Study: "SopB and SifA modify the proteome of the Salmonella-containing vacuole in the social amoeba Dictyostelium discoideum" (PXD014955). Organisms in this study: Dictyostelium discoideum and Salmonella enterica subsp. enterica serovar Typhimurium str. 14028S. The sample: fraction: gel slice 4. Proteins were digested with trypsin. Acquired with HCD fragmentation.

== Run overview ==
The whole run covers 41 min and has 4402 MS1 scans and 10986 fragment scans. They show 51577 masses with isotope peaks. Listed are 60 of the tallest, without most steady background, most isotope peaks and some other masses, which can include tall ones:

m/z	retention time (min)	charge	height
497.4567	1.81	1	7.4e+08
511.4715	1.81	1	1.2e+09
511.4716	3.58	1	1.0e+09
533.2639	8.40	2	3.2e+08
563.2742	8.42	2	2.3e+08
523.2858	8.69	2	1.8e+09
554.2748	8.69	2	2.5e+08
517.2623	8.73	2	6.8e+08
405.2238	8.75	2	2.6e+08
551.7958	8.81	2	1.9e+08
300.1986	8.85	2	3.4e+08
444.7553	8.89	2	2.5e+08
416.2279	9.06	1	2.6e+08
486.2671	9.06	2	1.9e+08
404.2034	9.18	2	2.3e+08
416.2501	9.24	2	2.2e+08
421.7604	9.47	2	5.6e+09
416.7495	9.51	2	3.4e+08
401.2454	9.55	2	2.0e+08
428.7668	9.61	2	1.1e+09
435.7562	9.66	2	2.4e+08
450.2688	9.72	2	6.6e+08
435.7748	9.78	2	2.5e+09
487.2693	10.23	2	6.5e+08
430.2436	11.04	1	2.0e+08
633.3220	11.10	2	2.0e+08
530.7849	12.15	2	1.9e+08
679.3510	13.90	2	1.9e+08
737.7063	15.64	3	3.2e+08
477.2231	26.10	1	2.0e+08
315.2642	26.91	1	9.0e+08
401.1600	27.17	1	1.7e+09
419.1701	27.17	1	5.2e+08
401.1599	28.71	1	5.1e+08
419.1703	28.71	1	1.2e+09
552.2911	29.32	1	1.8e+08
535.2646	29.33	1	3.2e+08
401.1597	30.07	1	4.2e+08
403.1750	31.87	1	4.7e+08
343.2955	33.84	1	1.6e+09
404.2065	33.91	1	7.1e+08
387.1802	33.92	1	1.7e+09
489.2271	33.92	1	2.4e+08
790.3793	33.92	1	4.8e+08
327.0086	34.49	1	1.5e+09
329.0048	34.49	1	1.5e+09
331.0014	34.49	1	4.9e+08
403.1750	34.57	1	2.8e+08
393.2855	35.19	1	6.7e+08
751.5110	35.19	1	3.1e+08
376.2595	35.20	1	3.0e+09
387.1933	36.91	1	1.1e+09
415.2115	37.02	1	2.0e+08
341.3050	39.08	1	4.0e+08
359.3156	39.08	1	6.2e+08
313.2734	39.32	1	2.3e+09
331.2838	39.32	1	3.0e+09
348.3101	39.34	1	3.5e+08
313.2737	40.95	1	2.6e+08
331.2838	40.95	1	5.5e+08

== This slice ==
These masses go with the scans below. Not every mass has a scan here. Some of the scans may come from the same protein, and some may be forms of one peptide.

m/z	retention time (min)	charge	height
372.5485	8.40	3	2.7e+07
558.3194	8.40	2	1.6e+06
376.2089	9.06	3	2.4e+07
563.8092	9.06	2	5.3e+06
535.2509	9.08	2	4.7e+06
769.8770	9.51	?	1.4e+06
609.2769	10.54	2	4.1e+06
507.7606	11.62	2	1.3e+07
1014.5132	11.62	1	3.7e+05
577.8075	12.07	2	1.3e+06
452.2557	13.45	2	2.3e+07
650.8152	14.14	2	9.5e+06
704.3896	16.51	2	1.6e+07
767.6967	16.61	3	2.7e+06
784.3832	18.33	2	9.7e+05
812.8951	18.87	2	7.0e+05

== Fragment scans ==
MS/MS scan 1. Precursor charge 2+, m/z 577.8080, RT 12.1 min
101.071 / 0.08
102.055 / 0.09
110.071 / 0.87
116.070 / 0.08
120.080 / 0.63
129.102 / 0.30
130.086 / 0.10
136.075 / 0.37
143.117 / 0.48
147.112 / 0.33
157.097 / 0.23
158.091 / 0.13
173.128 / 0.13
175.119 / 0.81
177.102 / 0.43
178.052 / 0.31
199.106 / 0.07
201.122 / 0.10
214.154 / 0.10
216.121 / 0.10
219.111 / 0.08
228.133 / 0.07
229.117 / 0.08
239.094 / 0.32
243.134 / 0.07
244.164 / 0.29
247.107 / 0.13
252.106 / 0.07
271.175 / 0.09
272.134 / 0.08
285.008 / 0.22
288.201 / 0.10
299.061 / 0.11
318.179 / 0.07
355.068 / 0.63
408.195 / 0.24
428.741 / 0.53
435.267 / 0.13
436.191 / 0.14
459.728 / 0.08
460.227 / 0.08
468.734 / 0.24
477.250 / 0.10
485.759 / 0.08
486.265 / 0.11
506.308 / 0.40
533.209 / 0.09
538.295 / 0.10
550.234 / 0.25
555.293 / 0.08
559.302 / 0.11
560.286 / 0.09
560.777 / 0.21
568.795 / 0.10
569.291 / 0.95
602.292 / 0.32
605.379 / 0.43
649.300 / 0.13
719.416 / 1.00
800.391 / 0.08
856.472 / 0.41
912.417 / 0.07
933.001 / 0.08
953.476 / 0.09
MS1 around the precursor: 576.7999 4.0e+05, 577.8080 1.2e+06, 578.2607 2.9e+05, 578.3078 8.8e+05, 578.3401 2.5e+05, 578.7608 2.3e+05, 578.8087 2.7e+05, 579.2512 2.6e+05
Annotated peaks: 110.071 H immonium, 120.080 F immonium, 157.097 a2, 158.091 y1-NH3, 175.119 y1, 219.111 int. AF, 252.106 int. NH, 271.175 y2-NH3, 288.201 y2, 318.179 int. VAF, 408.195 a4, 428.741 y7(2+), 435.267 y3, 436.191 b4, 477.250 y8-NH3(2+), 485.759 y8(2+), 506.308 y4, 533.209 b5-NH3, 550.234 b5, 568.795 parent-H2O(2+), 569.291 parent-NH3(2+), 605.379 y5, 649.300 b6, 719.416 y6, 856.472 y7, 953.476 y8-NH3
First choice: [Formyl]-GVNHNVAFLR [0.85] or something else [0.15]
From: propionyl-CoA carboxylase (pccA, Q553S7)

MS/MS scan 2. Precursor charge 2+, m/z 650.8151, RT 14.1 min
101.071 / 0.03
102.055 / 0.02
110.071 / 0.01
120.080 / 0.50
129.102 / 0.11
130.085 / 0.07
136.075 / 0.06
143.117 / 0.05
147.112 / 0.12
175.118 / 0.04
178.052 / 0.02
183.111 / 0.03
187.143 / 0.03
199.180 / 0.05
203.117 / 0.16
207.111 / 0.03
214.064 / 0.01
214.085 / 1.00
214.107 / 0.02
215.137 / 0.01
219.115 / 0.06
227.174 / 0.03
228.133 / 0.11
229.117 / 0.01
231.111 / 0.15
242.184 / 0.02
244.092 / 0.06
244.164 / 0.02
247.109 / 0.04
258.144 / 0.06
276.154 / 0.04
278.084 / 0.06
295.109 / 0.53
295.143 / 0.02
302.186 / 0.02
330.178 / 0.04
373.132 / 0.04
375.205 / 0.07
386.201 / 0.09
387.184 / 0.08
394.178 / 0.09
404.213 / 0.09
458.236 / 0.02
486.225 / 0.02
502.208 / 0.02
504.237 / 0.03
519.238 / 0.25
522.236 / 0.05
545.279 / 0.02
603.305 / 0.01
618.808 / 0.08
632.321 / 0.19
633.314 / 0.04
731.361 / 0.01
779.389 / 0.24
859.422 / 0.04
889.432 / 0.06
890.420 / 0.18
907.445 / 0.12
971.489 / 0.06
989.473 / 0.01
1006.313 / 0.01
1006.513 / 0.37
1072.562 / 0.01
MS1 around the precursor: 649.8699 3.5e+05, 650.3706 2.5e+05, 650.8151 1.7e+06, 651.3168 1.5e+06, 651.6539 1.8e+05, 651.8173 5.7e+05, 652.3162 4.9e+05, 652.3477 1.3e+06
Annotated peaks: 101.071 Q immonium, 102.055 E immonium, 120.080 F immonium, 129.102 y1-H2O, 130.085 y1-NH3, 147.112 y1, 219.115 int. M[Oxidation]V-CO, 228.133 int. VQ, 229.117 int. ID, 231.111 b2-CH4SO, 244.092 int. DQ, 247.109 int. M[Oxidation]V, 258.144 y2-H2O, 276.154 y2, 295.109 b2, 330.178 b3-CH4SO, 373.132 int. DQE, 386.201 y3-H2O, 387.184 y3-NH3, 394.178 b3, 404.213 y3, 458.236 b4-CH4SO, 502.208 y4-NH3, 519.238 y4, 522.236 b4, 632.321 y5, 779.389 y6, 889.432 y7-H2O, 890.420 y7-NH3, 907.445 y7, 1006.513 y8
First choice: FM[Oxidation]VQFIDQEK [0.99]
From: propionyl-CoA carboxylase (pccA, Q553S7)

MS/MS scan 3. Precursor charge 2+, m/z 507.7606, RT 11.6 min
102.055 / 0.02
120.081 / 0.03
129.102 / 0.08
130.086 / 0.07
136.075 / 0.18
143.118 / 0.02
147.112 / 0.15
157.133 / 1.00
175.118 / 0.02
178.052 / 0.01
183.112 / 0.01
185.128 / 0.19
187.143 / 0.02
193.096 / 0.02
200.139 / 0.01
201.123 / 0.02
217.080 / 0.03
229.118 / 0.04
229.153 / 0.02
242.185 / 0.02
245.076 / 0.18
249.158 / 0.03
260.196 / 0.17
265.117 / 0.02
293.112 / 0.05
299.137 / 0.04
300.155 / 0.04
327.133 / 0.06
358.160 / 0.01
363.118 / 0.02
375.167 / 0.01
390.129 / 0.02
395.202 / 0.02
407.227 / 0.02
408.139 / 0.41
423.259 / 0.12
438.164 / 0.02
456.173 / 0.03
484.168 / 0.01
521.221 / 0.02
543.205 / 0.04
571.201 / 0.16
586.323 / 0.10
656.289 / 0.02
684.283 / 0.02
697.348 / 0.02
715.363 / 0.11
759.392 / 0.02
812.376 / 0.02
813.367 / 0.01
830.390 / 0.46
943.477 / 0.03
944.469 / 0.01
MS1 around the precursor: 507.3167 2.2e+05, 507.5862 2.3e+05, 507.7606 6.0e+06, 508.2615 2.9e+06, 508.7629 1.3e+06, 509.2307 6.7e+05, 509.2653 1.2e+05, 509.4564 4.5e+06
Annotated peaks: 102.055 E immonium, 129.102 y1-H2O, 130.086 y1-NH3, 136.075 Y immonium, 147.112 y1, 157.133 a2, 185.128 b2, 201.123 int. LD-CO, 217.080 int. DE-CO, 229.118 int. LD, 242.185 y2-H2O, 245.076 int. DE, 260.196 y2, 265.117 int. EY-CO, 293.112 int. EY, 299.137 int. YY-CO, 300.155 b3, 327.133 int. YY, 358.160 int. LDE, 390.129 int. DEY-H2O, 408.139 int. DEY, 423.259 y3, 438.164 int. EYY-H2O, 456.173 int. EYY, 521.221 int. LDEY, 571.201 int. DEYY, 586.323 y4, 697.348 y5-H2O, 715.363 y5, 812.376 y6-H2O, 813.367 y6-NH3, 830.390 y6, 943.477 y7
First choice: ALDEYYIK [0.99]
From: propionyl-CoA carboxylase (pccA, Q553S7)

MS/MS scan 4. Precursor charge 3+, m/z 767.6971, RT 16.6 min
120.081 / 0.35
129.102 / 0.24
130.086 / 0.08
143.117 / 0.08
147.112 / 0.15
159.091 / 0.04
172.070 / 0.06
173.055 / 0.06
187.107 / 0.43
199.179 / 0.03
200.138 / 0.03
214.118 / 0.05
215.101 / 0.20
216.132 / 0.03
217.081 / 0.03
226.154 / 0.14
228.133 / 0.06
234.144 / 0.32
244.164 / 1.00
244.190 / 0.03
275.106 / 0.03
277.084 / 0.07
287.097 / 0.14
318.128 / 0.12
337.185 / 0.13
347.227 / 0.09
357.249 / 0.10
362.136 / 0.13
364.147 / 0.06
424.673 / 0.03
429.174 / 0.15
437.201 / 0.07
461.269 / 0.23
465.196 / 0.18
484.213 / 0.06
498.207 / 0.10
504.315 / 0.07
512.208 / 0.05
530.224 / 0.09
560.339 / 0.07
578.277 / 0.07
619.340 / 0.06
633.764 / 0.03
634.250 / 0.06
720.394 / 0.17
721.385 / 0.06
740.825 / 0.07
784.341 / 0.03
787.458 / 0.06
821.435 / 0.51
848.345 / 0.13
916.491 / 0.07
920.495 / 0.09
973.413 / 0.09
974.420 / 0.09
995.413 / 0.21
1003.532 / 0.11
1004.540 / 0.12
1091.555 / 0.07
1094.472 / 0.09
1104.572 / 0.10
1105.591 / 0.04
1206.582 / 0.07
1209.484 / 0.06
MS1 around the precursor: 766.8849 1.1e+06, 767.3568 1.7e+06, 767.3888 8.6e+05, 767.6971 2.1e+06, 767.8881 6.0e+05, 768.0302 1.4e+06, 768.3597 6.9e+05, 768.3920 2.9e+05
Annotated peaks: 120.081 F immonium, 129.102 y1-H2O, 130.086 y1-NH3, 147.112 y1, 172.070 int. GN, 173.055 int. DG, 187.107 a2, 214.118 int. NV, 215.101 b2, 217.081 int. TD, 226.154 y2-H2O, 244.164 y2, 277.084 int. M[Oxidation]E, 287.097 int. DGN, 318.128 int. TTD, 357.249 y3, 362.136 b3, 364.147 int. TDF, 424.673 b7(2+), 465.196 int. TTDF, 498.207 b8(2+), 504.315 y4, 619.340 y5, 633.764 b11(2+), 720.394 y6, 784.341 b7-CH4SO, 821.435 y7, 848.345 b7, 920.495 y8, 995.413 b8, 1091.555 y10, 1094.472 b9, 1206.582 y11, 1209.484 b10
First choice: DVM[Oxidation]ENKDFVDGNVTTDFIPK as its M+1 isotope [0.99]
From: propionyl-CoA carboxylase (pccA, Q553S7)

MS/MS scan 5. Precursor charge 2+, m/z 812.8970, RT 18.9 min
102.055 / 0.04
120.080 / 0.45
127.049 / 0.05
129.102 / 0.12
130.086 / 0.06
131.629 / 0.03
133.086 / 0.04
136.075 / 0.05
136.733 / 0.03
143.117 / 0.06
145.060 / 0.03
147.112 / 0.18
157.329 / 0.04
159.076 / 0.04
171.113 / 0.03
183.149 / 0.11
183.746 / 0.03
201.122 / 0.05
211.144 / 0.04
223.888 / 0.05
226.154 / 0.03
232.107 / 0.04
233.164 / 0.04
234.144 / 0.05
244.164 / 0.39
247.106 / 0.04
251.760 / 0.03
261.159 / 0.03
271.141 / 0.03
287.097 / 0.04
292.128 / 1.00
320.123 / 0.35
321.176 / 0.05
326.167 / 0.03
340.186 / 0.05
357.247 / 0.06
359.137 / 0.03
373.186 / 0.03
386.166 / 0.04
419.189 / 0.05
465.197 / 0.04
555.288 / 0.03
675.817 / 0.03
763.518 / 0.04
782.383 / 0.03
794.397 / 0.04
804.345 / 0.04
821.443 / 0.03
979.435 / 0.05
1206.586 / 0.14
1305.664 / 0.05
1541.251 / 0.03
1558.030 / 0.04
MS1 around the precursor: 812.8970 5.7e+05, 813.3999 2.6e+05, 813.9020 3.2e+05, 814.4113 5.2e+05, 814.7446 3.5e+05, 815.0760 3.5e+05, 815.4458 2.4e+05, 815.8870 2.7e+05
Annotated peaks: 120.080 F immonium, 129.102 y1-H2O, 130.086 y1-NH3, 145.060 a1, 147.112 y1, 183.149 int. IP-CO, 201.122 int. VT, 211.144 int. IP, 226.154 y2-H2O, 233.164 int. FI-CO, 244.164 y2, 261.159 int. FI, 287.097 int. DGN, 292.128 a2, 320.123 b2, 357.247 y3, 386.166 int. VDGN, 419.189 b3, 465.197 int. TTDF, 804.345 b7, 821.443 y7, 1206.586 y11, 1305.664 y12
First choice: [Carbamidomethyl]-DFVDGNVTTDFIPK [0.25] or D[Carbamidomethyl]FVDGNVTTDFIPK [0.15] or something else [0.60]
The peaks do not settle the modification site.
From: propionyl-CoA carboxylase (pccA, Q553S7), if the peptide is right

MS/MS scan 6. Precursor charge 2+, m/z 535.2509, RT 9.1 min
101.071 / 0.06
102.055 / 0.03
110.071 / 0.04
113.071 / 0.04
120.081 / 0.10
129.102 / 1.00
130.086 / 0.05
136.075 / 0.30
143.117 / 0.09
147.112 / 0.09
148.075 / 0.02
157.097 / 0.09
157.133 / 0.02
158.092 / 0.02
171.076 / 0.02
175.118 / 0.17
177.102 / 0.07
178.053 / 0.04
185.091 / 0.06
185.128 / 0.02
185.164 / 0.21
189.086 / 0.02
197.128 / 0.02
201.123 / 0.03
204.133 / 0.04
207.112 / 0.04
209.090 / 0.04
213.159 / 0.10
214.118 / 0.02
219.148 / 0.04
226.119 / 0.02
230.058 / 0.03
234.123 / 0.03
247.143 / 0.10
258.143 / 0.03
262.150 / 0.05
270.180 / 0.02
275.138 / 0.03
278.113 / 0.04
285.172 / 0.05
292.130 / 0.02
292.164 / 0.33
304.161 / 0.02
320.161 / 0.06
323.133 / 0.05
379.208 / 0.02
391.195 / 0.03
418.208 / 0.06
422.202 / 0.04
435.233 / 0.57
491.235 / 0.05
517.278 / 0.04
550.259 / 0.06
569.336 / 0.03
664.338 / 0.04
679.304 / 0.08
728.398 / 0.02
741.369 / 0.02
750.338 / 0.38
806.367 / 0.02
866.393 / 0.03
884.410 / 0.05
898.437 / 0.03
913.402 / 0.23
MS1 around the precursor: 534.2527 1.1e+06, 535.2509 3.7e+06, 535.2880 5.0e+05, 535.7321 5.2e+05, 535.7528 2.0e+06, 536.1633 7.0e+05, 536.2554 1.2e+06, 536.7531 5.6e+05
Annotated peaks: 102.055 E immonium, 129.102 a1, 136.075 Y immonium, 157.097 b1, 158.092 y1-NH3, 175.118 y1, 292.164 a2, 320.161 b2, 391.195 b3, 418.208 y3-NH3, 435.233 y3, 550.259 y4, 679.304 y5, 750.338 y6, 913.402 y7
First choice: [Carbamidomethyl]-VYAEDPYR [0.90]
From: propionyl-CoA carboxylase (pccA, Q553S7)

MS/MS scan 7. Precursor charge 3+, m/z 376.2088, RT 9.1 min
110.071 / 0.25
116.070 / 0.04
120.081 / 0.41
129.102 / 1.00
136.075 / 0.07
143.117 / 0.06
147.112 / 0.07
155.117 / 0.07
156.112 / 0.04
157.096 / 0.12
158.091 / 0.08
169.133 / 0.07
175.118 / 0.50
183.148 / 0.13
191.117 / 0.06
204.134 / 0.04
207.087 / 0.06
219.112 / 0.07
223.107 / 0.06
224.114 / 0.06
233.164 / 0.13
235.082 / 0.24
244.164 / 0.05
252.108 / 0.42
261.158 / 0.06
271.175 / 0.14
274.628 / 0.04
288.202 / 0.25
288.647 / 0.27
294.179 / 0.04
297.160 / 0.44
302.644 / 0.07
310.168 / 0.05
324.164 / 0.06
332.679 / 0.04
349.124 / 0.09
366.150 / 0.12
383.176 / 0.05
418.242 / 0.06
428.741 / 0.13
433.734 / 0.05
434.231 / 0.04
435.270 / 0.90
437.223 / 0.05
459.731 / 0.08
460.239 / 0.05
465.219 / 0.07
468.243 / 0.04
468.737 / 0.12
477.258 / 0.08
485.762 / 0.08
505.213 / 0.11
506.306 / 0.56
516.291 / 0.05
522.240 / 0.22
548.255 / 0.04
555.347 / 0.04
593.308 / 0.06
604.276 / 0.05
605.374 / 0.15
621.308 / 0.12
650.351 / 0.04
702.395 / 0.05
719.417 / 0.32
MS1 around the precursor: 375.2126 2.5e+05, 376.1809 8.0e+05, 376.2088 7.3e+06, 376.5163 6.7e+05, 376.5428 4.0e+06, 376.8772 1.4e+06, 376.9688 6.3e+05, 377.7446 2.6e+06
Relative to scan 1, this peptide measures about 28.00 Da lighter. Shared peaks include scan 1's y1, y2, y3, y4, y5, y6, y7(2+) and y8(2+). Shifted by that mass: scan 1's b5 to 522.240, b6 to 621.308.
Annotated peaks: 110.071 H immonium, 120.081 F immonium, 129.102 a2, 157.096 b2, 158.091 y1-NH3, 175.118 y1, 191.117 int. AF-CO, 219.112 int. AF, 224.114 int. NH-CO, 233.164 int. FL-CO, 252.108 int. NH, 261.158 int. FL, 271.175 y2-NH3, 288.202 y2, 302.644 b6-NH3(2+), 366.150 int. NHN, 418.242 y3-NH3, 428.741 y7(2+), 435.270 y3, 465.219 int. VNHN, 468.243 b9-NH3(2+), 485.762 y8(2+), 505.213 b5-NH3, 506.306 y4, 522.240 b5, 604.276 b6-NH3, 605.374 y5, 621.308 b6, 702.395 y6-NH3, 719.417 y6
First choice: GVNHNVAFLR [0.99]
From: propionyl-CoA carboxylase (pccA, Q553S7)

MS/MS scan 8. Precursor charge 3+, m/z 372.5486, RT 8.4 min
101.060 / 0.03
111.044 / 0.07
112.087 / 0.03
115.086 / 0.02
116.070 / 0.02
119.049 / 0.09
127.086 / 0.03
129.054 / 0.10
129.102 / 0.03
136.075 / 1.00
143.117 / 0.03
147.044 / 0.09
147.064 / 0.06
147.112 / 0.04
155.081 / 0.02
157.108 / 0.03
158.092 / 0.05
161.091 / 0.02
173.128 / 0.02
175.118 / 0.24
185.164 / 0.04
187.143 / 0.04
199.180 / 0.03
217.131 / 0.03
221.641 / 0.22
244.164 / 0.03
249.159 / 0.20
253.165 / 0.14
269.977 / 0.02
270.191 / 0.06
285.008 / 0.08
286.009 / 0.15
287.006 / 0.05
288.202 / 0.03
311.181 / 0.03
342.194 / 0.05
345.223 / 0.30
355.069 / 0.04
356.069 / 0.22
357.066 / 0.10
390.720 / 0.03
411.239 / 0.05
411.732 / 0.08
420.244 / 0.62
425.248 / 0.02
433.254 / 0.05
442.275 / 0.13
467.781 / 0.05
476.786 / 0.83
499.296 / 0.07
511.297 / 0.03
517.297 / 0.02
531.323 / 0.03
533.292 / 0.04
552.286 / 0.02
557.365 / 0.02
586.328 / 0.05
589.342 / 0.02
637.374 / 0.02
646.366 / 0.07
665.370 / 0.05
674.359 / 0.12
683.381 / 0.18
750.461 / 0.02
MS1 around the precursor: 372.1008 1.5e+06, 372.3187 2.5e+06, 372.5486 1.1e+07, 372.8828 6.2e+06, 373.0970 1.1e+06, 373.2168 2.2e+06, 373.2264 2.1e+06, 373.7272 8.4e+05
Annotated peaks: 112.087 R-NH3 immonium, 127.086 int. GP-CO, 136.075 Y immonium, 155.081 int. GP, 157.108 y1-H2O, 158.092 y1-NH3, 175.118 y1, 217.131 b3(2+), 221.641 y4(2+), 249.159 a2, 270.191 y2-H2O, 288.202 y2, 342.194 y7(2+), 345.223 y3, 411.239 y8-H2O(2+), 411.732 y8-NH3(2+), 420.244 y8(2+), 425.248 y4-NH3, 433.254 b3, 442.275 y4, 467.781 y9-H2O(2+), 476.786 y9(2+), 499.296 y5, 586.328 y6, 646.366 a6, 665.370 y7-H2O, 674.359 b6, 683.381 y7
First choice: YIRPSGPGIR [0.99]
From: propionyl-CoA carboxylase (pccA, Q553S7)

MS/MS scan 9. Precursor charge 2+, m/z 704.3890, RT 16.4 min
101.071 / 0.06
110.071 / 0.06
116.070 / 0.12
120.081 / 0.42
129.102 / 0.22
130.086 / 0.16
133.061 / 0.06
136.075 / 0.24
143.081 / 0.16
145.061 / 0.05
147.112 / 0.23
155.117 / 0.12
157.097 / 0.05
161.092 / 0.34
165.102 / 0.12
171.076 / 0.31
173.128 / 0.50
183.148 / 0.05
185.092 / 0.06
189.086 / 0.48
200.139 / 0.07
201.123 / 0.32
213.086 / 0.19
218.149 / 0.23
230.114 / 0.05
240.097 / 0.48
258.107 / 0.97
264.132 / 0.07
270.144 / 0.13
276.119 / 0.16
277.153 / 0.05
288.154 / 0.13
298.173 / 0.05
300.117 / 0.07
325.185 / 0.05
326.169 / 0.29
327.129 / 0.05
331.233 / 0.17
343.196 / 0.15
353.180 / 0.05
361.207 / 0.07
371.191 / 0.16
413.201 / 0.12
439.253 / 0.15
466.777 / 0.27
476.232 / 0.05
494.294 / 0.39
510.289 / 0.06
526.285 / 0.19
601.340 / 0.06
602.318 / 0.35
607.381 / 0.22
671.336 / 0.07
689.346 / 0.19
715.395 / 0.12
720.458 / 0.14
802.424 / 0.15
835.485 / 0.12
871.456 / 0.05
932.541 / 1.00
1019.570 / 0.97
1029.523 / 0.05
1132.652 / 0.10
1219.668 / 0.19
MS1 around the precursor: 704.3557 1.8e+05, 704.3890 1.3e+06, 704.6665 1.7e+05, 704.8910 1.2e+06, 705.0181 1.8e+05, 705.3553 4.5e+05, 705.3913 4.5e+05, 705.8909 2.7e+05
Annotated peaks: 129.102 y1-H2O, 130.086 y1-NH3, 136.075 Y immonium, 147.112 y1, 157.097 int. SP-CO, 161.092 a2, 171.076 b2-H2O, 185.092 int. SP, 189.086 b2, 200.139 y2-H2O, 201.123 y2-NH3, 213.086 int. PD, 218.149 y2, 258.107 b3-H2O, 270.144 int. SSI-H2O, 276.119 b3, 277.153 int. LY, 288.154 int. SSI, 298.173 int. ISP, 300.117 int. SPD, 326.169 int. PDI, 331.233 y3, 371.191 b4-H2O, 413.201 int. ISPD, 439.253 int. PDIL, 466.777 y8(2+), 476.232 b5, 494.294 y4, 510.289 y9(2+), 601.340 y11-H2O(2+), 602.318 int. PDILY, 607.381 y5, 715.395 int. PDILYI, 720.458 y6, 835.485 y7, 932.541 y8, 1019.570 y9, 1132.652 y10
First choice: TSSISPDILYIAK [0.99]
From: propionyl-CoA carboxylase (pccA, Q553S7)

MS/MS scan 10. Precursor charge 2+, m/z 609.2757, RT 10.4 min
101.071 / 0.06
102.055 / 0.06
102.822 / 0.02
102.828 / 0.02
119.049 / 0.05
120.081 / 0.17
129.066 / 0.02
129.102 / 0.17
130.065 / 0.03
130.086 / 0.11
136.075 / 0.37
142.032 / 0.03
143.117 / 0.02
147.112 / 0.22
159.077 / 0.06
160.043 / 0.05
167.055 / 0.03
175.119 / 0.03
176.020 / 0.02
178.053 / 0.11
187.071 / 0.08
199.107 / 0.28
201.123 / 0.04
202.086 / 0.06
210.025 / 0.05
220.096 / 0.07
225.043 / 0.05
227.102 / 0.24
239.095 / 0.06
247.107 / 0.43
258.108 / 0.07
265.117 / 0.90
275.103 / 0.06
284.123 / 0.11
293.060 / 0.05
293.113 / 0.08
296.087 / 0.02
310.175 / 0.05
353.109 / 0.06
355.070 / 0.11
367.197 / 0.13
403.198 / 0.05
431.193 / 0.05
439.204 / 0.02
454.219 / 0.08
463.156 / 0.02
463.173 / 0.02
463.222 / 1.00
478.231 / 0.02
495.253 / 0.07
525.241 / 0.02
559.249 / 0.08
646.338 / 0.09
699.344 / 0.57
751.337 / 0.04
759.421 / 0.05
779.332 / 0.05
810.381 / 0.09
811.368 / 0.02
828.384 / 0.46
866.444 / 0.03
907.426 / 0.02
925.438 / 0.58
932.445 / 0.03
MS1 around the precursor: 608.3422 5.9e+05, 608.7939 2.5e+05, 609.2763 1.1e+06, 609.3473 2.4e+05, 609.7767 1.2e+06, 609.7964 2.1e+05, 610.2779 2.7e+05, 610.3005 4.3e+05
Annotated peaks: 101.071 Q immonium, 102.055 a1, 120.081 F immonium, 129.102 y1-H2O, 130.086 y1-NH3, 136.075 Y immonium, 147.112 y1, 159.077 int. EG-CO, 187.071 int. EG, 199.107 int. PE-CO, 227.102 int. PE, 265.117 a2, 275.103 b2-H2O, 284.123 int. PEG, 293.113 b2, 310.175 y2, 367.197 y3, 431.193 int. PEGF, 454.219 y8-H2O(2+), 463.222 y8(2+), 478.231 y4-NH3, 495.253 y4, 559.249 int. PEGFQ, 699.344 y6, 810.381 y7-H2O, 828.384 y7, 907.426 y8-H2O, 925.438 y8
First choice: EYPEGFQGYK [0.99]
From: propionyl-CoA carboxylase (pccA, Q553S7)

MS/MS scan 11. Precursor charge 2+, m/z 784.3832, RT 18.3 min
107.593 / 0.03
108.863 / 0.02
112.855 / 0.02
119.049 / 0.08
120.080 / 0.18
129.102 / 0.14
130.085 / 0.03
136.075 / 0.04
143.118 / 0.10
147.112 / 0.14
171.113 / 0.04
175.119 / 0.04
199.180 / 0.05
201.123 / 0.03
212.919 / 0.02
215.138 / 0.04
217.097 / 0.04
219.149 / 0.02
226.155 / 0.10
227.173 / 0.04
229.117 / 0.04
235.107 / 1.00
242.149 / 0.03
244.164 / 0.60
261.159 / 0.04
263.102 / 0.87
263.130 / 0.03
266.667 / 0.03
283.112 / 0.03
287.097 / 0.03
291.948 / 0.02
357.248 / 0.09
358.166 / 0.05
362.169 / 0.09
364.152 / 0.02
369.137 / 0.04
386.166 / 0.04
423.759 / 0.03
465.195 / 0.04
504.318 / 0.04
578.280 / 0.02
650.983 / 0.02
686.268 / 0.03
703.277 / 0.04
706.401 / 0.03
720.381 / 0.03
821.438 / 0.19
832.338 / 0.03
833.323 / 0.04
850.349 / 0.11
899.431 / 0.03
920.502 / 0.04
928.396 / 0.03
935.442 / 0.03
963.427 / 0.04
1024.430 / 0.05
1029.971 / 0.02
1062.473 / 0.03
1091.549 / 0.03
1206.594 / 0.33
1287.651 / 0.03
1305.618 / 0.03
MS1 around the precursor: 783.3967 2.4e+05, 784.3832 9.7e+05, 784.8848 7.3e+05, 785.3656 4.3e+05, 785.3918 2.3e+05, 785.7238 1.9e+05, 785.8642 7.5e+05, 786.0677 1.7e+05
Annotated peaks: 120.080 F immonium, 129.102 y1-H2O, 130.085 y1-NH3, 147.112 y1, 201.123 int. VT, 226.155 y2-H2O, 235.107 a2, 244.164 y2, 261.159 int. FI, 263.102 b2, 287.097 int. DGN, 357.248 y3, 362.169 b3, 386.166 int. VDGN, 465.195 int. TTDF, 504.318 y4, 821.438 y7, 920.502 y8, 1206.594 y11, 1287.651 y12-H2O
First choice: DFVDGNVTTDFIPK [0.99]
From: propionyl-CoA carboxylase (pccA, Q553S7)

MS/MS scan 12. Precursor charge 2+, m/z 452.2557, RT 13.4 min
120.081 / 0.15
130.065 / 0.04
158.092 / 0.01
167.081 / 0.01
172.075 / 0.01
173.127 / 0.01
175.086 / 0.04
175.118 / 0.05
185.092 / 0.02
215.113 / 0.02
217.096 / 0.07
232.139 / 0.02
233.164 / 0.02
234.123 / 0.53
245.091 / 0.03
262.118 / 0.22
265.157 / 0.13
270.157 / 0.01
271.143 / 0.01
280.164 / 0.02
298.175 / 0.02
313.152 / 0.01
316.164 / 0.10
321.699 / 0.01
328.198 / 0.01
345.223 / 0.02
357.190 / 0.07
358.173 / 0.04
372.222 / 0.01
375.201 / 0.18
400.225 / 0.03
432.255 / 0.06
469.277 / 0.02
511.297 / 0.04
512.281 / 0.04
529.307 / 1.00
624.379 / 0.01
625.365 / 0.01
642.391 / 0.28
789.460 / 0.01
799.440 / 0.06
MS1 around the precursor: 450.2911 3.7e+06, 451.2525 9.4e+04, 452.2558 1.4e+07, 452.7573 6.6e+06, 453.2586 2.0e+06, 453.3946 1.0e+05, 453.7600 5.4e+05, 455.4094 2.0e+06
Annotated peaks: 120.081 F immonium, 158.092 y1-NH3, 167.081 int. PS-H2O, 175.118 y1, 185.092 int. PS, 215.113 y2-NH3, 232.139 y2, 234.123 a2, 245.091 b2-NH3, 262.118 b2, 265.157 y5(2+), 280.164 int. LPS-H2O, 298.175 int. LPS, 321.699 y6(2+), 328.198 y3-NH3, 345.223 y3, 357.190 b3-H2O, 358.173 b3-NH3, 375.201 b3, 432.255 y4, 511.297 y5-H2O, 512.281 y5-NH3, 529.307 y5, 624.379 y6-H2O, 625.365 y6-NH3, 642.391 y6, 789.460 y7
First choice: NFLPSIGR [0.99]
From: propionyl-CoA carboxylase (pccA, Q553S7)

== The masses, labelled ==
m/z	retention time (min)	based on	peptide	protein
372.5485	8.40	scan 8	YIRPSGPGIR	pccA
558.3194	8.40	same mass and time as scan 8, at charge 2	YIRPSGPGIR	pccA
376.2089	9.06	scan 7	GVNHNVAFLR	pccA
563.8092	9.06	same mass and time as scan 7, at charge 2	GVNHNVAFLR	pccA
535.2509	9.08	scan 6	[Carbamidomethyl]-VYAEDPYR	pccA
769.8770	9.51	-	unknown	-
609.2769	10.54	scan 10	EYPEGFQGYK	pccA
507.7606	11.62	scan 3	ALDEYYIK	pccA
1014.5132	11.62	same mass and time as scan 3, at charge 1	ALDEYYIK	pccA
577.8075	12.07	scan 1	[Formyl]-GVNHNVAFLR	pccA
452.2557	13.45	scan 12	NFLPSIGR	pccA
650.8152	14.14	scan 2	FM[Oxidation]VQFIDQEK	pccA
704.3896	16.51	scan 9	TSSISPDILYIAK	pccA
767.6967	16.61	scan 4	DVM[Oxidation]ENKDFVDGNVTTDFIPK as its M+1 isotope	pccA
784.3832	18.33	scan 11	DFVDGNVTTDFIPK	pccA
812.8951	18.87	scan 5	[Carbamidomethyl]-DFVDGNVTTDFIPK (only a guess)	pccA, if the peptide is right

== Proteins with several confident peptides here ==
- Scans 1, 2, 3, 4, 6, 7, 8, 9, 10, 11 and 12: 10 peptides of propionyl-CoA carboxylase (pccA, Q553S7). These scans cover residues 368-383, 387-396, 435-482, 516-528 and 561-570 of its 714 residues. Scan 5 may belong here too.